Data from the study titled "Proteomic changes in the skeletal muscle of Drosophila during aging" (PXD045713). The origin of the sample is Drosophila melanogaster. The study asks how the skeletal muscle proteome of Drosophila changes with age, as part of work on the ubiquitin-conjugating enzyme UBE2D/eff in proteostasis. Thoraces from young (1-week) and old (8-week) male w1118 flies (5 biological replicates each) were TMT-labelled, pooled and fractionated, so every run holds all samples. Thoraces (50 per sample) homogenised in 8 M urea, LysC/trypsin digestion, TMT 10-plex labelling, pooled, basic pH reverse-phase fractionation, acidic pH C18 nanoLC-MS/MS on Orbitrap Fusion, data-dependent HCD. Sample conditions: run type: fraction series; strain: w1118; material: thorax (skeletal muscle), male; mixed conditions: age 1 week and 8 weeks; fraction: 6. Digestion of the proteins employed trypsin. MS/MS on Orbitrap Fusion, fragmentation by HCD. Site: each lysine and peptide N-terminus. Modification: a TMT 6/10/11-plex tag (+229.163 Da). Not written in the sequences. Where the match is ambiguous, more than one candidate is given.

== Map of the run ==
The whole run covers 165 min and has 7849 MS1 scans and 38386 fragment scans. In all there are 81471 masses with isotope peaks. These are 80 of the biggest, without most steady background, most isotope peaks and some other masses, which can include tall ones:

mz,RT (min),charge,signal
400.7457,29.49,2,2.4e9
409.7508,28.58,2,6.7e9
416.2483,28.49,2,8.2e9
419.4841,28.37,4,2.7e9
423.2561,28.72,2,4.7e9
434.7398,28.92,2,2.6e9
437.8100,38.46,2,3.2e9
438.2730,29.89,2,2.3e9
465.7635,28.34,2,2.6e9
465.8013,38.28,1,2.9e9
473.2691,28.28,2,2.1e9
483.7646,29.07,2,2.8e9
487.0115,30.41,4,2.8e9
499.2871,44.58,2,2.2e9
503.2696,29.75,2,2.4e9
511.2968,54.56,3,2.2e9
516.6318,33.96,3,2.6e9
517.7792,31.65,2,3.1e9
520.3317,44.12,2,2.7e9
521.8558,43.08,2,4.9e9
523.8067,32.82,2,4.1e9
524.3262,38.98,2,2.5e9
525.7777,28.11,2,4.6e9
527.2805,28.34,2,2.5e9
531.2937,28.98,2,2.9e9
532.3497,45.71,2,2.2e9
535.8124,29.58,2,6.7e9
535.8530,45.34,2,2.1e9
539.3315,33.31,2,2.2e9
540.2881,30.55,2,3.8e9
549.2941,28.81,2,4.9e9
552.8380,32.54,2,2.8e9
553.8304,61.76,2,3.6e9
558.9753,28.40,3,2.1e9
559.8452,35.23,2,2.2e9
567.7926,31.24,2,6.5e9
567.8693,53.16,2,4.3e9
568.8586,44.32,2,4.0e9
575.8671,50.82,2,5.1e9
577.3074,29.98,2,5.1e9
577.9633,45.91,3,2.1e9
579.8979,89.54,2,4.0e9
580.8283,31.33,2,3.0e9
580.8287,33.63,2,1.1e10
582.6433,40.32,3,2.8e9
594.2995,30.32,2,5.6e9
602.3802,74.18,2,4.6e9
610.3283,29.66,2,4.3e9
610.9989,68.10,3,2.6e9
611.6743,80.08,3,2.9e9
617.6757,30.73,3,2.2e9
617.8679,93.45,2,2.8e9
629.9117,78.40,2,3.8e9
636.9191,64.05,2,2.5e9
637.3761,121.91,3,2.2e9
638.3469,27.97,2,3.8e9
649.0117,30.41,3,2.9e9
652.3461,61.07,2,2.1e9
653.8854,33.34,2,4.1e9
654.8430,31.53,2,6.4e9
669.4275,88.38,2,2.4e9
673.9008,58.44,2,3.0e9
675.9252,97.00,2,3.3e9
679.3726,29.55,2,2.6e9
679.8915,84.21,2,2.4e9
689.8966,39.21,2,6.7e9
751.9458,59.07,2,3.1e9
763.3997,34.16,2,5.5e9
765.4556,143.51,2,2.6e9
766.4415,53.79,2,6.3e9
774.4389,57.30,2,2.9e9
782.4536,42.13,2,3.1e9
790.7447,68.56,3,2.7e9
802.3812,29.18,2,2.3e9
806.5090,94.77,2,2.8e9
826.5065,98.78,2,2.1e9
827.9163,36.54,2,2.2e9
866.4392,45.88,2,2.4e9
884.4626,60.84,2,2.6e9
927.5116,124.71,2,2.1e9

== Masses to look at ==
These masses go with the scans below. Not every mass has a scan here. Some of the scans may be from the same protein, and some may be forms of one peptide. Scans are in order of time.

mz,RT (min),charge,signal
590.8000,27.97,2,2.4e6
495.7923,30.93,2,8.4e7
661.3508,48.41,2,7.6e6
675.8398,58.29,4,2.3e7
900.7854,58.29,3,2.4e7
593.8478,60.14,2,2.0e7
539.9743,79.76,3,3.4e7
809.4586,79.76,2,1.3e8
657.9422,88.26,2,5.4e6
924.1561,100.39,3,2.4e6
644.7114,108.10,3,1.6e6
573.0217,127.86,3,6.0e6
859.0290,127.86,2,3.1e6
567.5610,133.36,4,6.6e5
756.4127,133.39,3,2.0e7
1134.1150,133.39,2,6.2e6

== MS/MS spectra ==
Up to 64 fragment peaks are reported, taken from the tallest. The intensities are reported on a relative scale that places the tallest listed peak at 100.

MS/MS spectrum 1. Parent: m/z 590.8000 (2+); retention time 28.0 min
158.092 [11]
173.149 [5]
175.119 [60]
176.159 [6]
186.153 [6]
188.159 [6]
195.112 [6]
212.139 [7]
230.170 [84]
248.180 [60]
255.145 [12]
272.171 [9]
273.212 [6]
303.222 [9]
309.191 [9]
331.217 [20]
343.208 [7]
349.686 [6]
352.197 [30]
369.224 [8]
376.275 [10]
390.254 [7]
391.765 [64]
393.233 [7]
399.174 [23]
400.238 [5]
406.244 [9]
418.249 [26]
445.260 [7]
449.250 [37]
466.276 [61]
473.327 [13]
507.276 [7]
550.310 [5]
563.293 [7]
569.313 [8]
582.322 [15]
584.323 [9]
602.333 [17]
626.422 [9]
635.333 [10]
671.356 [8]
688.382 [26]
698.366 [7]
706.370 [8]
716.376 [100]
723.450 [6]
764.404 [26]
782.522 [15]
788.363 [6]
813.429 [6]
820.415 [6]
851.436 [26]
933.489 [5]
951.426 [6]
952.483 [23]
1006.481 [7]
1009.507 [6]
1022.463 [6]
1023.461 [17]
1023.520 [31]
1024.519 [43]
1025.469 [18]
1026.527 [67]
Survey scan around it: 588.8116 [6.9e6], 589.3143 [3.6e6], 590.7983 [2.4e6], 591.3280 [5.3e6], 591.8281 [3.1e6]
Top candidate: YNQANADR 0.90
Explained peaks: y1 at 175.119; y7 at 788.363; b1 at 393.233; b2 at 507.276; b3 at 635.333; b4 at 706.370; b5 at 820.415; b7 at 1006.481; y1-NH3 at 158.092; tag ion at 230.170
Another precursor seems to contribute: TSPSNPPPR/2 at m/z 591.33, with y2 at 272.171; y3 at 369.224; b2 at 418.249; y4 at 466.276; b4 at 602.333; b5 at 716.376; y7 at 764.404; b6 at 813.429; y8 at 851.436

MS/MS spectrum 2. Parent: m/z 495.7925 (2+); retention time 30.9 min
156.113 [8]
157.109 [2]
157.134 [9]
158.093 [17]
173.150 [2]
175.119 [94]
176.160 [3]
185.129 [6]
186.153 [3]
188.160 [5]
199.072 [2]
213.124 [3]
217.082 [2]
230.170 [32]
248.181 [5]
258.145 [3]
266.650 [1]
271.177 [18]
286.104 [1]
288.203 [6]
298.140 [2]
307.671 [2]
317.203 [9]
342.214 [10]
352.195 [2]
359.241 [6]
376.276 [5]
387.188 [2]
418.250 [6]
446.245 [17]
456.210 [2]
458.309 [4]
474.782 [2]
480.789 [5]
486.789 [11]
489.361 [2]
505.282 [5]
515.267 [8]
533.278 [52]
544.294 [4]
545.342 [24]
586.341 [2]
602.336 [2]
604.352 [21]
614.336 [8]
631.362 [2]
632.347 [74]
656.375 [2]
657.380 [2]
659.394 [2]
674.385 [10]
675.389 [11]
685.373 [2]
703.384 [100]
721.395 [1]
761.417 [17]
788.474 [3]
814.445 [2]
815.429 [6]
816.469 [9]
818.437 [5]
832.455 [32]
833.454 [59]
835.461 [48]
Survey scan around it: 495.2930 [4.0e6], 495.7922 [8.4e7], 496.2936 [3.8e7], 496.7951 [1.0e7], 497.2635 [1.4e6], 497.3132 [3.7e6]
Top candidate: SESVAIR 0.99
Explained peaks: y1 at 175.119; y2 at 288.203; y3 at 359.241; y4 at 458.309; y5 at 545.342; y6 at 674.385; b1 at 317.203; b2 at 446.245; b3 at 533.278; b4 at 632.347; b5 at 703.384; b6 at 816.469; y1-H2O at 157.109; y1-NH3 at 158.093; y2-NH3 at 271.177; y3-NH3 at 342.214; y6-H2O at 656.375; b3-H2O at 515.267; b4-H2O at 614.336; b5-H2O at 685.373; a2 at 418.250; a3 at 505.282; a4 at 604.352; a5 at 675.389; a6 at 788.474; precursor-H2O^2+ at 486.789; int AI-CO at 157.134; int AI at 185.129; int ES-H2O at 199.072; int ES at 217.082; int SVA at 258.145; int ESVA at 387.188; tag ion at 230.170

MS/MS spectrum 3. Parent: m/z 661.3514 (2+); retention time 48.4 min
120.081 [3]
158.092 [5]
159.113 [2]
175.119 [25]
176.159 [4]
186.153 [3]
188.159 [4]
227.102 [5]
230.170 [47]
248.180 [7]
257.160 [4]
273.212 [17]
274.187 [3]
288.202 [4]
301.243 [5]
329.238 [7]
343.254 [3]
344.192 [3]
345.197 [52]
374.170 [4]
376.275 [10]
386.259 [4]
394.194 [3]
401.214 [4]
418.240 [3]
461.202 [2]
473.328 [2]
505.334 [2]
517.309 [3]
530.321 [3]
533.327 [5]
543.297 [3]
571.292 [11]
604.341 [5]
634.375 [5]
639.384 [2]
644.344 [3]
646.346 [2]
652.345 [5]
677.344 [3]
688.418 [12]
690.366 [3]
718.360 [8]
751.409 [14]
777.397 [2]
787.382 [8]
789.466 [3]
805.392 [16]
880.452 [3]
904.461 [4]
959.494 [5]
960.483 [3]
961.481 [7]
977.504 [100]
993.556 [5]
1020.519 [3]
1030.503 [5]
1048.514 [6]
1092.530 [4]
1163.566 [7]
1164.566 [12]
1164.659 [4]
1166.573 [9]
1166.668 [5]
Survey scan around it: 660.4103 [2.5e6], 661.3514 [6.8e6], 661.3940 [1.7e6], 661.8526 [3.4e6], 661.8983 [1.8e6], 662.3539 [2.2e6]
Top candidate: DPEFSVGSVR 0.99
Explained peaks: y1 at 175.119; y2 at 274.187; y4 at 418.240; y5 at 517.309; y6 at 604.341; y7 at 751.409; y8 at 880.452; y9 at 977.504; b1 at 345.197; b3 at 571.292; b4 at 718.360; b5 at 805.392; b6 at 904.461; b7 at 961.481; b8 at 1048.514; y1-NH3 at 158.092; y2-NH3 at 257.160; y3-NH3 at 344.192; y4-NH3 at 401.214; y9-H2O at 959.494; y9-NH3 at 960.483; b5-H2O at 787.382; b8-H2O at 1030.503; a3 at 543.297; a4 at 690.366; a5 at 777.397; a8 at 1020.519; precursor-H2O^2+ at 652.345; int PE at 227.102; int PEF at 374.170; int PEFS at 461.202; imm. F at 120.081; tag ion at 230.170
Another precursor seems to contribute: VGFTPNTK/2 at m/z 661.40, with y1 at 376.275; b2 at 386.259; b3 at 533.327; b4 at 634.375; y4 at 688.418; y5 at 789.466; y7 at 993.556

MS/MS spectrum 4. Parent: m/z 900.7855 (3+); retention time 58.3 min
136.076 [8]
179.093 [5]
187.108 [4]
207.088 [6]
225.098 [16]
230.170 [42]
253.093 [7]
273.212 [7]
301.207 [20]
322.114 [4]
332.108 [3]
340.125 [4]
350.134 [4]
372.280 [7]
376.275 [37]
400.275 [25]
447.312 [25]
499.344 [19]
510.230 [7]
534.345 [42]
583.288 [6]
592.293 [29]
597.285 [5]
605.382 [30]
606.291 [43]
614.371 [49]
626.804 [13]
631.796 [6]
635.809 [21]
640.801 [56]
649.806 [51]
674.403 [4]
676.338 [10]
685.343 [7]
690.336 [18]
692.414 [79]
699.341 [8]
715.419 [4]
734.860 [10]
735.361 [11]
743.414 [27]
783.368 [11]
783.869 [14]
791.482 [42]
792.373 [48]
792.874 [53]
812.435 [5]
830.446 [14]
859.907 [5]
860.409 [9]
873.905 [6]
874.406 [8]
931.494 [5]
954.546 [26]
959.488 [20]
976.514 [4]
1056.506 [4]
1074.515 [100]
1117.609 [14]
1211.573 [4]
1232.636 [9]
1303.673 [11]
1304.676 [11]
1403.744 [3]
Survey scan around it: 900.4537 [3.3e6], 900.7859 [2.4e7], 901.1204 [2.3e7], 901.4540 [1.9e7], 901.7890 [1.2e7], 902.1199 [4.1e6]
Top candidate: AVVDESEDHSVADYYVSASAK 0.99
Explained peaks: y1 at 376.275; y2 at 447.312; y3 at 534.345; y4 at 605.382; y5 at 692.414; y6 at 791.482; y7 at 954.546; y8 at 1117.609; y9 at 1232.636; y10 at 1303.673; b1 at 301.207; b2 at 400.275; b3 at 499.344; b4 at 614.371; b5 at 743.414; b6 at 830.446; b7 at 959.488; b8 at 1074.515; b9 at 1211.573; b9^2+ at 606.291; b10^2+ at 649.806; b11^2+ at 699.341; b12^2+ at 734.860; b13^2+ at 792.373; b14^2+ at 873.905; y5-H2O at 674.403; b6-H2O at 812.435; b8-H2O at 1056.506; b9-H2O^2+ at 597.285; b10-H2O^2+ at 640.801; b11-H2O^2+ at 690.336; b13-H2O^2+ at 783.368; a1 at 273.212; a2 at 372.280; a5 at 715.419; a7 at 931.494; int SV at 187.108; int HS-H2O at 207.088; int HS at 225.098; int DH at 253.093; int DHS-H2O at 322.114; int DES at 332.108; int DHS at 340.125; int ADY at 350.134; imm. Y at 136.076; tag ion at 230.170; b12^2+ isotope at 735.361; b13-H2O^2+ isotope at 783.869; b13^2+ isotope at 792.874; b14^2+ isotope at 874.406; y10 isotope at 1304.676

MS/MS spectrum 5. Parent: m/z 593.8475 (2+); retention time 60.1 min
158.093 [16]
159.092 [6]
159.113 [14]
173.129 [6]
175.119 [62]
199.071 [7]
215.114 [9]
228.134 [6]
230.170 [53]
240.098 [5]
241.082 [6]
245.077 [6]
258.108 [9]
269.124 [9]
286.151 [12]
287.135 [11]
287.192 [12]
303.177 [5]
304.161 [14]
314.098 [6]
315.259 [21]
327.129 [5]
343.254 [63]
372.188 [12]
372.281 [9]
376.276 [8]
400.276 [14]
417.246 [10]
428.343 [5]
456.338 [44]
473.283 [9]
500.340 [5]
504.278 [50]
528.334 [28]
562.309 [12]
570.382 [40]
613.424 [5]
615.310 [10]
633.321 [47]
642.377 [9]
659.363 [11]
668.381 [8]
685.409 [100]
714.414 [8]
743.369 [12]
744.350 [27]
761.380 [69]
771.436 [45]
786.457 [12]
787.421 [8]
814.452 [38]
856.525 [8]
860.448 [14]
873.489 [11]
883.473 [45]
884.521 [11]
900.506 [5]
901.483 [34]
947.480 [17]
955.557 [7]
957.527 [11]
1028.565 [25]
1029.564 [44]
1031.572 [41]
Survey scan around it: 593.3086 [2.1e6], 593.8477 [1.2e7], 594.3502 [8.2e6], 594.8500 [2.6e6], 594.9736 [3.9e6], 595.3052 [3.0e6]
Top candidate: GLQWGIAGR 0.99
Explained peaks: y1 at 175.119; y3 at 303.177; y5 at 473.283; y6 at 659.363; y7 at 787.421; y8 at 900.506; b1 at 287.192; b2 at 400.276; b3 at 528.334; b4 at 714.414; b5 at 771.436; b6 at 884.521; b7 at 955.557; y1-NH3 at 158.093; y2-NH3 at 215.114; y3-NH3 at 286.151; y8-NH3 at 883.473; a2 at 372.281; a3 at 500.340; a6 at 856.525; imm. W at 159.092; tag ion at 230.170

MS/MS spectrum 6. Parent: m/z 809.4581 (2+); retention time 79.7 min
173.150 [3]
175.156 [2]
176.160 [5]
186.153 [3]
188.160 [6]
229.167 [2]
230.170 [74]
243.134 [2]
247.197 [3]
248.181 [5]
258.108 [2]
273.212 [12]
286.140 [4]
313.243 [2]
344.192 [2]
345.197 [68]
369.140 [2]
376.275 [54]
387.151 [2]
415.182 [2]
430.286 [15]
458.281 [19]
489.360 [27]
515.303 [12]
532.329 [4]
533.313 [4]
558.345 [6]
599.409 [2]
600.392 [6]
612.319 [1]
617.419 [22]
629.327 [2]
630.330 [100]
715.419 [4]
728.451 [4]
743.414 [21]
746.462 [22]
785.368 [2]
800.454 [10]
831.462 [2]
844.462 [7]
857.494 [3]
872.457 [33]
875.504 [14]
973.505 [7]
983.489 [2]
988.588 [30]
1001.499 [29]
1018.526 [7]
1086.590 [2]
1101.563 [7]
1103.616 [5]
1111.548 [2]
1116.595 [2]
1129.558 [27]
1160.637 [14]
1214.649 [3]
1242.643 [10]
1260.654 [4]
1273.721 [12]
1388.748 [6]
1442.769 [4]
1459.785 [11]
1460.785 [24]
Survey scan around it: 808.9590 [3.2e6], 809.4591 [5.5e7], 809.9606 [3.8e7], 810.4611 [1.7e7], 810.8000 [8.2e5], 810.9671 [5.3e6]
Top candidate: DLGDLEEQLK 0.99
Explained peaks: y1 at 376.275; y2 at 489.360; y3 at 617.419; y4 at 746.462; y5 at 875.504; y6 at 988.588; y7 at 1103.616; y8 at 1160.637; y9 at 1273.721; b1 at 345.197; b2 at 458.281; b3 at 515.303; b4 at 630.330; b5 at 743.414; b6 at 872.457; b7 at 1001.499; b8 at 1129.558; b9 at 1242.643; y3-H2O at 599.409; y3-NH3 at 600.392; y4-H2O at 728.451; y5-H2O at 857.494; y7-NH3 at 1086.590; b4-H2O at 612.319; b7-H2O at 983.489; b8-H2O at 1111.548; a2 at 430.286; a5 at 715.419; a6 at 844.462; a7 at 973.505; a8 at 1101.563; a9 at 1214.649; precursor-H2O^2+ at 800.454; int LE at 243.134; int EQ at 258.108; int LGD at 286.140; int EEQ-H2O at 369.140; int EEQ at 387.151; int GDLE at 415.182; tag ion at 230.170

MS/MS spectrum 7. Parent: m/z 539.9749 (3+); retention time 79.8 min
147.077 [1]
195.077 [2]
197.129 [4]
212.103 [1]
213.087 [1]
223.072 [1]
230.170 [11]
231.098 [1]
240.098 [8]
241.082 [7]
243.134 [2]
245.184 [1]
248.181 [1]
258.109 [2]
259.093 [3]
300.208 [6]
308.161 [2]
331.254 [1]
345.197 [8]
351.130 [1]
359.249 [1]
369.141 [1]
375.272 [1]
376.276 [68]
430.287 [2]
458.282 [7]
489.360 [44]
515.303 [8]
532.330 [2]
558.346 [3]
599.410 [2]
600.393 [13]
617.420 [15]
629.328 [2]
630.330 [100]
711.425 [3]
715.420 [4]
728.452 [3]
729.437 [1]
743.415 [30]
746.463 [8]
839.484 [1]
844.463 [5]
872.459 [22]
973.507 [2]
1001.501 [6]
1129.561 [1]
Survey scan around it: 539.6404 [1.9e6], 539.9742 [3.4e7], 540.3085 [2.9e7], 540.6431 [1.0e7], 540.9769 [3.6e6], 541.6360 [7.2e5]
Same neutral mass as scan 6, in a different charge state and at about the same time. Recurring here: scan 6's b5, b6, b7, b8, y1, y2, y3 and y4.
Top candidate: DLGDLEEQLK 0.99
Explained peaks: y1 at 376.276; y2 at 489.360; y2^2+ at 245.184; y3 at 617.420; y4 at 746.463; b1 at 345.197; b2 at 458.282; b3 at 515.303; b4 at 630.330; b5 at 743.415; b6 at 872.459; b7 at 1001.501; b8 at 1129.561; y1-NH3 at 359.249; y3-H2O at 599.410; y3-NH3 at 600.393; y4-H2O at 728.452; y4-NH3 at 729.437; a2 at 430.287; a5 at 715.420; a6 at 844.463; a7 at 973.507; int EE-CO at 231.098; int EQ-H2O at 240.098; int EE-H2O at 241.082; int LE at 243.134; int EQ at 258.109; int EE at 259.093; tag ion at 230.170

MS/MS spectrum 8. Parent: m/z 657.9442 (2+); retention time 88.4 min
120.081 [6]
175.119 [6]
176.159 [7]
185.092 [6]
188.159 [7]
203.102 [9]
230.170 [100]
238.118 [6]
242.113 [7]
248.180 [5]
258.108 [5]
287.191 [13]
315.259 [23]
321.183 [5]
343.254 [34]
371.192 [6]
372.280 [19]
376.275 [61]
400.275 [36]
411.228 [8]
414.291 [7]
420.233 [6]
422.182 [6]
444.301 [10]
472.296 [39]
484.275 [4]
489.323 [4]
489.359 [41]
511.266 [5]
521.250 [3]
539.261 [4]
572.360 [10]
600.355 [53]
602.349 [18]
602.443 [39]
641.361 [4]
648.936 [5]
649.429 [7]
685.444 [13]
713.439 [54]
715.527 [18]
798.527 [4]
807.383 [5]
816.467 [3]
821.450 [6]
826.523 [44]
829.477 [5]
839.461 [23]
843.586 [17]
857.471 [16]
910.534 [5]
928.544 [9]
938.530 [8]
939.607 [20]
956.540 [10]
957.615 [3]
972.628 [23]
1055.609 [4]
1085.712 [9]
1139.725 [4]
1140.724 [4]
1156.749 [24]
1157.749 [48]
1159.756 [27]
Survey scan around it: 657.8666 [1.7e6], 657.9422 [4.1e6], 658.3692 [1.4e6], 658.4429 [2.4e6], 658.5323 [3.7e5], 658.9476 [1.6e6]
Top candidate: LEQLILK 0.50 or LEQIIIK 0.50
Explained peaks, taking the likeliest candidate: y1 at 376.275; y2 at 489.359; y3 at 602.443; y4 at 715.527; y5 at 843.586; y6 at 972.628; b1 at 343.254; b2 at 472.296; b3 at 600.355; b4 at 713.439; b5 at 826.523; b6 at 939.607; a1 at 315.259; a2 at 444.301; a3 at 572.360; a4 at 685.444; a5 at 798.527; precursor-H2O^2+ at 648.936; precursor-NH3^2+ at 649.429; int EQ at 258.108; int EQL at 371.192; int EQLI at 484.275; tag ion at 230.170

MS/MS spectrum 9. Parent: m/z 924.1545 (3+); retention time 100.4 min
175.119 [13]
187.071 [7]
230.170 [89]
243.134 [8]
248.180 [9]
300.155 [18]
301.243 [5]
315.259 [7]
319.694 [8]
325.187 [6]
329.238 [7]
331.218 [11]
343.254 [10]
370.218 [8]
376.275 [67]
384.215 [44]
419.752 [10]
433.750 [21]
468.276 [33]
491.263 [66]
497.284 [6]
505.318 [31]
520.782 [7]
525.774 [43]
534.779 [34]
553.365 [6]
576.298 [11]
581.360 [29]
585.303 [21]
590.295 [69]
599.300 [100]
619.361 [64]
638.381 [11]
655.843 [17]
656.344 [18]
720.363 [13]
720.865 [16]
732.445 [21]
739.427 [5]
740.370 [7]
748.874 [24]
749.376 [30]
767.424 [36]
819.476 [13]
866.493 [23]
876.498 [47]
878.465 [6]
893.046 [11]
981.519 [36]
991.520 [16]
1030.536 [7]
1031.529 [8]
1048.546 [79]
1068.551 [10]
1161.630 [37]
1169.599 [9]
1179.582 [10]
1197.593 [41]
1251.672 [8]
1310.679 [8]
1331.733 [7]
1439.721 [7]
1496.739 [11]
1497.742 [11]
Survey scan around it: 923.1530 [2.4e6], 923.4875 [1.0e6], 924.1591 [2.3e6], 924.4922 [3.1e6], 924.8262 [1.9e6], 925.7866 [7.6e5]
Top candidate: THLGEVDSEIEGILGDGSINEK 0.99
Explained peaks: y1 at 376.275; y2 at 505.318; y3 at 619.361; y4 at 732.445; y5 at 819.476; y6 at 876.498; y7 at 991.520; y8 at 1048.546; y9 at 1161.630; y11 at 1331.733; b1 at 331.218; b2 at 468.276; b3 at 581.360; b4 at 638.381; b4^2+ at 319.694; b5 at 767.424; b5^2+ at 384.215; b6 at 866.493; b6^2+ at 433.750; b7 at 981.519; b7^2+ at 491.263; b8 at 1068.551; b8^2+ at 534.779; b9 at 1197.593; b9^2+ at 599.300; b10 at 1310.679; b10^2+ at 655.843; b11 at 1439.721; b11^2+ at 720.363; b12 at 1496.739; b12^2+ at 748.874; y8-H2O at 1030.536; b8-H2O^2+ at 525.774; b9-H2O at 1179.582; b9-H2O^2+ at 590.295; a3 at 553.365; a5 at 739.427; a9 at 1169.599; int GE at 187.071; int EI at 243.134; int LGE at 300.155; tag ion at 230.170; b10^2+ isotope at 656.344; b11^2+ isotope at 720.865; b12^2+ isotope at 749.376; b12 isotope at 1497.742

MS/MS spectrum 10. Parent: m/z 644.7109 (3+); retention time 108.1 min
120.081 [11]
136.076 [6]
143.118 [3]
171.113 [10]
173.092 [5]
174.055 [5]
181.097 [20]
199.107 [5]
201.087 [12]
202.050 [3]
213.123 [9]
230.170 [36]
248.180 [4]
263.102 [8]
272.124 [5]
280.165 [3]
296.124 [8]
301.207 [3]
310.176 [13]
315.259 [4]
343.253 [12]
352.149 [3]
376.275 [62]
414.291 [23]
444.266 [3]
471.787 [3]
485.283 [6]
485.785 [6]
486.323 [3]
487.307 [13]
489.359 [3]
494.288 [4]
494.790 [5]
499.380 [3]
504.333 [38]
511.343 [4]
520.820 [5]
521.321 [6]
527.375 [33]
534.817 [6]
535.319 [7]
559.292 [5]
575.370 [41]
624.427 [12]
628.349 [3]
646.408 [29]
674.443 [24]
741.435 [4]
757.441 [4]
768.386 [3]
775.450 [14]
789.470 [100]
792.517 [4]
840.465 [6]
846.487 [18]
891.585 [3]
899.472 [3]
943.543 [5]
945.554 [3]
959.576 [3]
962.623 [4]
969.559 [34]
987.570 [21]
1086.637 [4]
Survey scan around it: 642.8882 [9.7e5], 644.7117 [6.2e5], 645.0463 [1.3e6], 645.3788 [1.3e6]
Top candidate: LAIFDPTVAEAAQK 0.99
Explained peaks: y1 at 376.275; y2 at 504.333; y3 at 575.370; y4 at 646.408; y5 at 775.450; y6 at 846.487; y7 at 945.554; b1 at 343.253; b2 at 414.291; b3 at 527.375; b4 at 674.443; b5 at 789.470; b7 at 987.570; b8 at 1086.637; y2-H2O at 486.323; y2-NH3 at 487.307; y5-H2O at 757.441; b7-H2O at 969.559; a1 at 315.259; a3 at 499.380; a7 at 959.576; int VA-CO at 143.118; int VA at 171.113; int AE-CO at 173.092; int PT-H2O at 181.097; int PT at 199.107; int AE at 201.087; int FD at 263.102; int AEA at 272.124; imm. F at 120.081; tag ion at 230.170

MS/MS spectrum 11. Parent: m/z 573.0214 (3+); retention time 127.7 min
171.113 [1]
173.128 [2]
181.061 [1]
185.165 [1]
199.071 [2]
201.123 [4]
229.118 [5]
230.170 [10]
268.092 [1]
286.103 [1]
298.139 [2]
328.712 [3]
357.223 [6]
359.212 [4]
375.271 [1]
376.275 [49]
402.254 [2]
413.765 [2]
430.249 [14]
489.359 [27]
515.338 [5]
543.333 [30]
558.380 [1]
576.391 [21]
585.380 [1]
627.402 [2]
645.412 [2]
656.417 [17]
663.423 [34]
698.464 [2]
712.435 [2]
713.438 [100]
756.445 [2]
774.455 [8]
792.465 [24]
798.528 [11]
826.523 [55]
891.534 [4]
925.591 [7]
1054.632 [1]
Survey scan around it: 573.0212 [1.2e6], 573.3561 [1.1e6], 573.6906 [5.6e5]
Top candidate: EAILGLVESSLK 0.99
Explained peaks: y1 at 376.275; y2 at 489.359; y3 at 576.391; y4 at 663.423; y5 at 792.465; y6 at 891.534; b1 at 359.212; b2 at 430.249; b3 at 543.333; b4 at 656.417; b5 at 713.438; b6 at 826.523; b7 at 925.591; b8 at 1054.632; y3-H2O at 558.380; y4-H2O at 645.412; y5-H2O at 774.455; a2 at 402.254; a3 at 515.338; a6 at 798.528; int LG at 171.113; int SL-CO at 173.128; int SL at 201.123; int VE at 229.118; tag ion at 230.170

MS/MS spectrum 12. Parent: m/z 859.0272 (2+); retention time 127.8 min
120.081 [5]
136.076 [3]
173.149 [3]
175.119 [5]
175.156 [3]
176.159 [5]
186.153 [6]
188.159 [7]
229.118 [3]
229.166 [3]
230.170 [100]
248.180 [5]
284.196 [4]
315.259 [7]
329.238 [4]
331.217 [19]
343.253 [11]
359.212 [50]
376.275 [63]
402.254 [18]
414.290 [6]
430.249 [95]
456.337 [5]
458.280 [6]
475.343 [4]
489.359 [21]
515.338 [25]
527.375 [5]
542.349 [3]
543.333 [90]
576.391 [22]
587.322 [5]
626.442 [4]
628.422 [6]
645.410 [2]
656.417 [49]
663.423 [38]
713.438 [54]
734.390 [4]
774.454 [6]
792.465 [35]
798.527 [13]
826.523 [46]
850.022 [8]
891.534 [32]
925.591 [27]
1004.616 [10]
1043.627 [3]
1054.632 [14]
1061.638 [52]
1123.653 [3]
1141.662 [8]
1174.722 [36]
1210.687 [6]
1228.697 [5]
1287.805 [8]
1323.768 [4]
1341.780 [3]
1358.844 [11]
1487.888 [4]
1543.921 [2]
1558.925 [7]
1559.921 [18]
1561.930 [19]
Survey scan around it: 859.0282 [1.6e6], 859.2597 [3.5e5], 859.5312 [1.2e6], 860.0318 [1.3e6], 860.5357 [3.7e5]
Same neutral mass as scan 11, at another charge and at about the same time. Recurring here: scan 11's b7, b8, y1, y2, y3, y4, y5 and y6.
Top candidate: EAILGLVESSLK 0.99
Explained peaks: y1 at 376.275; y2 at 489.359; y3 at 576.391; y4 at 663.423; y5 at 792.465; y6 at 891.534; y7 at 1004.616; y8 at 1061.638; y9 at 1174.722; y10 at 1287.805; y11 at 1358.844; b1 at 359.212; b2 at 430.249; b3 at 543.333; b4 at 656.417; b5 at 713.438; b6 at 826.523; b7 at 925.591; b8 at 1054.632; b9 at 1141.662; b10 at 1228.697; b11 at 1341.780; y4-H2O at 645.410; y5-H2O at 774.454; y8-H2O at 1043.627; b9-H2O at 1123.653; b10-H2O at 1210.687; b11-H2O at 1323.768; a1 at 331.217; a2 at 402.254; a3 at 515.338; a4 at 628.422; a6 at 798.527; precursor-H2O^2+ at 850.022; int VE at 229.118; int ILG at 284.196; tag ion at 230.170

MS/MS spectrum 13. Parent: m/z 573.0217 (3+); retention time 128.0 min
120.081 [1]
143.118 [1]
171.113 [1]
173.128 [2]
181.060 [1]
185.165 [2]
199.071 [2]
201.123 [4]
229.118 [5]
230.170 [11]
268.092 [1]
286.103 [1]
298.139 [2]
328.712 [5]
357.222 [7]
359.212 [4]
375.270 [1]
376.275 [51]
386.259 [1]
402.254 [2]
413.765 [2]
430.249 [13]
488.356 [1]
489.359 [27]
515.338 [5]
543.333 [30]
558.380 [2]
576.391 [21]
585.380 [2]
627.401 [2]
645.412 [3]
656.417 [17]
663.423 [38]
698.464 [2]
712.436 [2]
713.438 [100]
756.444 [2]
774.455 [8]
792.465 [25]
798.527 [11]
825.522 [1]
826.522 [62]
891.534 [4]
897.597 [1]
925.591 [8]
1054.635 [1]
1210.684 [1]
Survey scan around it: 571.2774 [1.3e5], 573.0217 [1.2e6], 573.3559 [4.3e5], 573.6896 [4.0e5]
Same precursor as scan 11 and at about the same time. The peaks in common include that scan's b7, b8, y1, y2, y3, y4, y5 and y6.
Top candidate: EAILGLVESSLK 0.99
Explained peaks: y1 at 376.275; y2 at 489.359; y3 at 576.391; y4 at 663.423; y5 at 792.465; y6 at 891.534; b1 at 359.212; b2 at 430.249; b3 at 543.333; b4 at 656.417; b5 at 713.438; b6 at 826.522; b7 at 925.591; b8 at 1054.635; y3-H2O at 558.380; y4-H2O at 645.412; y5-H2O at 774.455; b10-H2O at 1210.684; a2 at 402.254; a3 at 515.338; a6 at 798.527; a7 at 897.597; int LG-CO at 143.118; int LG at 171.113; int SL-CO at 173.128; int SL at 201.123; int VE at 229.118; tag ion at 230.170

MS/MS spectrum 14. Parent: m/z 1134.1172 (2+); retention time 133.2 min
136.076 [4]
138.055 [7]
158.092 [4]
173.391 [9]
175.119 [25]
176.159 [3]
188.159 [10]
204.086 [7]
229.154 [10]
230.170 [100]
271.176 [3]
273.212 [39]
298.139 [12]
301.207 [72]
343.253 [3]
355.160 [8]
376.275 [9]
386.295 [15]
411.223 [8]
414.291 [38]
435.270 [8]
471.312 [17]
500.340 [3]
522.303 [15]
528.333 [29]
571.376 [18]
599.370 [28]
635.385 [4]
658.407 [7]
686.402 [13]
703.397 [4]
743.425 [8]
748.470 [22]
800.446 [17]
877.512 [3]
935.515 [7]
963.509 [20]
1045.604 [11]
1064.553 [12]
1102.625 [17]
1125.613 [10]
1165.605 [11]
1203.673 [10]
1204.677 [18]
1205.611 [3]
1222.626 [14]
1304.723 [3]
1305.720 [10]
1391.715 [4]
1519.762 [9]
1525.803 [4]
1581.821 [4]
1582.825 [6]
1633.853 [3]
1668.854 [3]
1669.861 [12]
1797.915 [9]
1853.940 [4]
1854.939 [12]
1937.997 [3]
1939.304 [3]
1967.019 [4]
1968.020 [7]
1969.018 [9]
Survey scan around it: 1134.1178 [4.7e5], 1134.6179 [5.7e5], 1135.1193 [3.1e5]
Top candidate: ALGGASGGYTTGPAELISFLR 0.99
Explained peaks: y1 at 175.119; y3 at 435.270; y4 at 522.303; y5 at 635.385; y6 at 748.470; y7 at 877.512; y9 at 1045.604; y10 at 1102.625; y11 at 1203.673; y12 at 1304.723; y15 at 1581.821; y16 at 1668.854; y19 at 1853.940; y20 at 1967.019; b1 at 301.207; b2 at 414.291; b3 at 471.312; b4 at 528.333; b5 at 599.370; b6 at 686.402; b7 at 743.425; b8 at 800.446; b9 at 963.509; b10 at 1064.553; b11 at 1165.605; b12 at 1222.626; b15 at 1519.762; y1-NH3 at 158.092; y2-NH3 at 271.176; a1 at 273.212; a2 at 386.295; a4 at 500.340; a5 at 571.376; a6 at 658.407; a9 at 935.515; int PAE at 298.139; int GPAE at 355.160; int PAEL at 411.223; imm. Y at 136.076; tag ion at 230.170; y15 isotope at 1582.825; y20 isotope at 1968.020; y20 2nd isotope at 1969.018

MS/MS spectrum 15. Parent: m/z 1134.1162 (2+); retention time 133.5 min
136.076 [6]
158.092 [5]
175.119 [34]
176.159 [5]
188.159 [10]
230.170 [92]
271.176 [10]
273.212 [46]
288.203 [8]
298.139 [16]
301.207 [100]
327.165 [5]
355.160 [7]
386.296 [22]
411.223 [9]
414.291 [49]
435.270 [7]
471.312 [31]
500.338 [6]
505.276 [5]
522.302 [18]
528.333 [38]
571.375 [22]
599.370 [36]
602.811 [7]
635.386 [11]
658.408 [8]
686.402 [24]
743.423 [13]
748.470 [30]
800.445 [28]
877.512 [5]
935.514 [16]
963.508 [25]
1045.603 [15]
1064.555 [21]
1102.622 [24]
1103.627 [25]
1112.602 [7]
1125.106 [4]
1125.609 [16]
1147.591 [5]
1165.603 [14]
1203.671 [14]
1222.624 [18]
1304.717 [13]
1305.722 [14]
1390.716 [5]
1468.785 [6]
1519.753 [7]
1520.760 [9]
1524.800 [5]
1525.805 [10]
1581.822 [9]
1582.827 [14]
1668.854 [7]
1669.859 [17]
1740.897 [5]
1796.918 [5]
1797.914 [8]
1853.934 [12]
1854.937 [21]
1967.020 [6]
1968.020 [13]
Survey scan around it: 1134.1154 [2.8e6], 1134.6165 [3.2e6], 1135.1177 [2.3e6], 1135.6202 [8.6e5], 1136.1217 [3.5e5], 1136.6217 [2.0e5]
Same precursor as scan 14 and at about the same time. Recurring here: scan 14's y9, y10, y11, y12, y15, y16, y19 and y20.
Top candidate: ALGGASGGYTTGPAELISFLR 0.99
Explained peaks: y1 at 175.119; y2 at 288.203; y3 at 435.270; y4 at 522.302; y5 at 635.386; y6 at 748.470; y7 at 877.512; y9 at 1045.603; y10 at 1102.622; y11 at 1203.671; y12 at 1304.717; y14 at 1524.800; y15 at 1581.822; y16 at 1668.854; y18 at 1796.918; y19 at 1853.934; y20 at 1967.020; b1 at 301.207; b2 at 414.291; b3 at 471.312; b4 at 528.333; b5 at 599.370; b6 at 686.402; b7 at 743.423; b8 at 800.445; b9 at 963.508; b10 at 1064.555; b11 at 1165.603; b12 at 1222.624; b14 at 1390.716; b15 at 1519.753; y1-NH3 at 158.092; y2-NH3 at 271.176; y4-NH3 at 505.276; b11-H2O at 1147.591; a1 at 273.212; a2 at 386.296; a4 at 500.338; a5 at 571.375; a6 at 658.408; a9 at 935.514; precursor-H2O^2+ at 1125.106; precursor-NH3^2+ at 1125.609; int PAE at 298.139; int TGPA at 327.165; int GPAE at 355.160; int PAEL at 411.223; imm. Y at 136.076; tag ion at 230.170; y10 isotope at 1103.627; y12 isotope at 1305.722; b15 isotope at 1520.760; y15 isotope at 1582.827; y18 isotope at 1797.914; y19 isotope at 1854.937

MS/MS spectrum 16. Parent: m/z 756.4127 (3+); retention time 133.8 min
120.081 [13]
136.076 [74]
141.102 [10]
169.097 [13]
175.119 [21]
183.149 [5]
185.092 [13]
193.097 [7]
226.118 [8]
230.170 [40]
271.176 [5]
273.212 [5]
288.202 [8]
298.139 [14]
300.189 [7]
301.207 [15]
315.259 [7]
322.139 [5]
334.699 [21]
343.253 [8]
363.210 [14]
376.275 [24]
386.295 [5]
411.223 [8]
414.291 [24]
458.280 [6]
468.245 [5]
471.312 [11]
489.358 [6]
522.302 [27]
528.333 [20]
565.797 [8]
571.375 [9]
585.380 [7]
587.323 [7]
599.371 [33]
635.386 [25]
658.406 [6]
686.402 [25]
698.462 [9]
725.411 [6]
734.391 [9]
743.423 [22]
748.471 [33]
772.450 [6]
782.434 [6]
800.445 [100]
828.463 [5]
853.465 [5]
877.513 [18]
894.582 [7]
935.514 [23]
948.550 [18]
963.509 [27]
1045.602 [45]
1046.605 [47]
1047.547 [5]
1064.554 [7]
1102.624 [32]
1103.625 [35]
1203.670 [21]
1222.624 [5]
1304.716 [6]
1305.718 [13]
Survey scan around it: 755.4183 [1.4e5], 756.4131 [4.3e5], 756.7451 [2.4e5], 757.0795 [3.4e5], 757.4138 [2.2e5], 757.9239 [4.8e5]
Same neutral mass as scan 15, in a different charge state and at about the same time. Shared peaks include scan 15's y4, y5, y6, y7, y9, y10, y11 and y12.
Top candidate: ALGGASGGYTTGPAELISFLR 0.99
Explained peaks: y1 at 175.119; y2 at 288.202; y4 at 522.302; y5 at 635.386; y6 at 748.471; y7 at 877.513; y8 at 948.550; y9 at 1045.602; y10 at 1102.624; y11 at 1203.670; y12 at 1304.716; y13^2+ at 734.391; b1 at 301.207; b2 at 414.291; b3 at 471.312; b4 at 528.333; b5 at 599.371; b6 at 686.402; b7 at 743.423; b8 at 800.445; b9 at 963.509; b10 at 1064.554; b12 at 1222.624; y2-NH3 at 271.176; b7-H2O at 725.411; b8-H2O at 782.434; a1 at 273.212; a2 at 386.295; a5 at 571.375; a6 at 658.406; a8 at 772.450; a9 at 935.514; int PA-CO at 141.102; int PA at 169.097; int GPA at 226.118; int PAE at 298.139; int GYT at 322.139; int PAEL at 411.223; imm. F at 120.081; imm. Y at 136.076; tag ion at 230.170; y9 isotope at 1046.605; y10 isotope at 1103.625

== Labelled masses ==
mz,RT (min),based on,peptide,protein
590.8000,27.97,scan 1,YNQANADR,Lam
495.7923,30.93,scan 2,SESVAIR,Sccpdh2
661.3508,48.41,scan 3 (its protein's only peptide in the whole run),DPEFSVGSVR,gek (rests on one peptide)
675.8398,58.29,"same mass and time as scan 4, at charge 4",AVVDESEDHSVADYYVSASAK,Lam
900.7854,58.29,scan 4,AVVDESEDHSVADYYVSASAK,Lam
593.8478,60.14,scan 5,GLQWGIAGR,Sccpdh2
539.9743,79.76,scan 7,DLGDLEEQLK,Gcat
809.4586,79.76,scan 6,DLGDLEEQLK,Gcat
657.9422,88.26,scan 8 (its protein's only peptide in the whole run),LEQLILK (I or L uncertain),Vps8 (rests on one peptide)
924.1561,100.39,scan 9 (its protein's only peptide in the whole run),THLGEVDSEIEGILGDGSINEK,LP19506p (C6SUW6) (rests on one peptide)
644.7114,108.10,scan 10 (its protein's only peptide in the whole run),LAIFDPTVAEAAQK,Doa (or a close relative) (rests on one peptide)
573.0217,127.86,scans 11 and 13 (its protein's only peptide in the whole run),EAILGLVESSLK,Tcs3 (rests on one peptide)
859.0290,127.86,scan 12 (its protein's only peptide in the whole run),EAILGLVESSLK,Tcs3 (rests on one peptide)
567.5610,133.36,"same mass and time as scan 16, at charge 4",ALGGASGGYTTGPAELISFLR,Gcat
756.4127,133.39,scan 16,ALGGASGGYTTGPAELISFLR,Gcat
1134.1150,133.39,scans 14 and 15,ALGGASGGYTTGPAELISFLR,Gcat

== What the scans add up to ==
- Scans 1 and 4: 2 peptides of Lamin Dm0 (Lam, P08928). These scans cover residues 171-178 and 450-470 of its 622 residues.
- Scans 2 and 5: 2 peptides of RH49330p (Sccpdh2, Q9VG81). These scans cover residues 31-39 and 203-209 of its 431 residues.
- Scans 6, 7, 14, 15 and 16: 2 peptides of 2-amino-3-ketobutyrate coenzyme A ligase, mitochondrial (Gcat, Q9VTN9). These scans cover residues 179-188 and 264-284 of its 417 residues.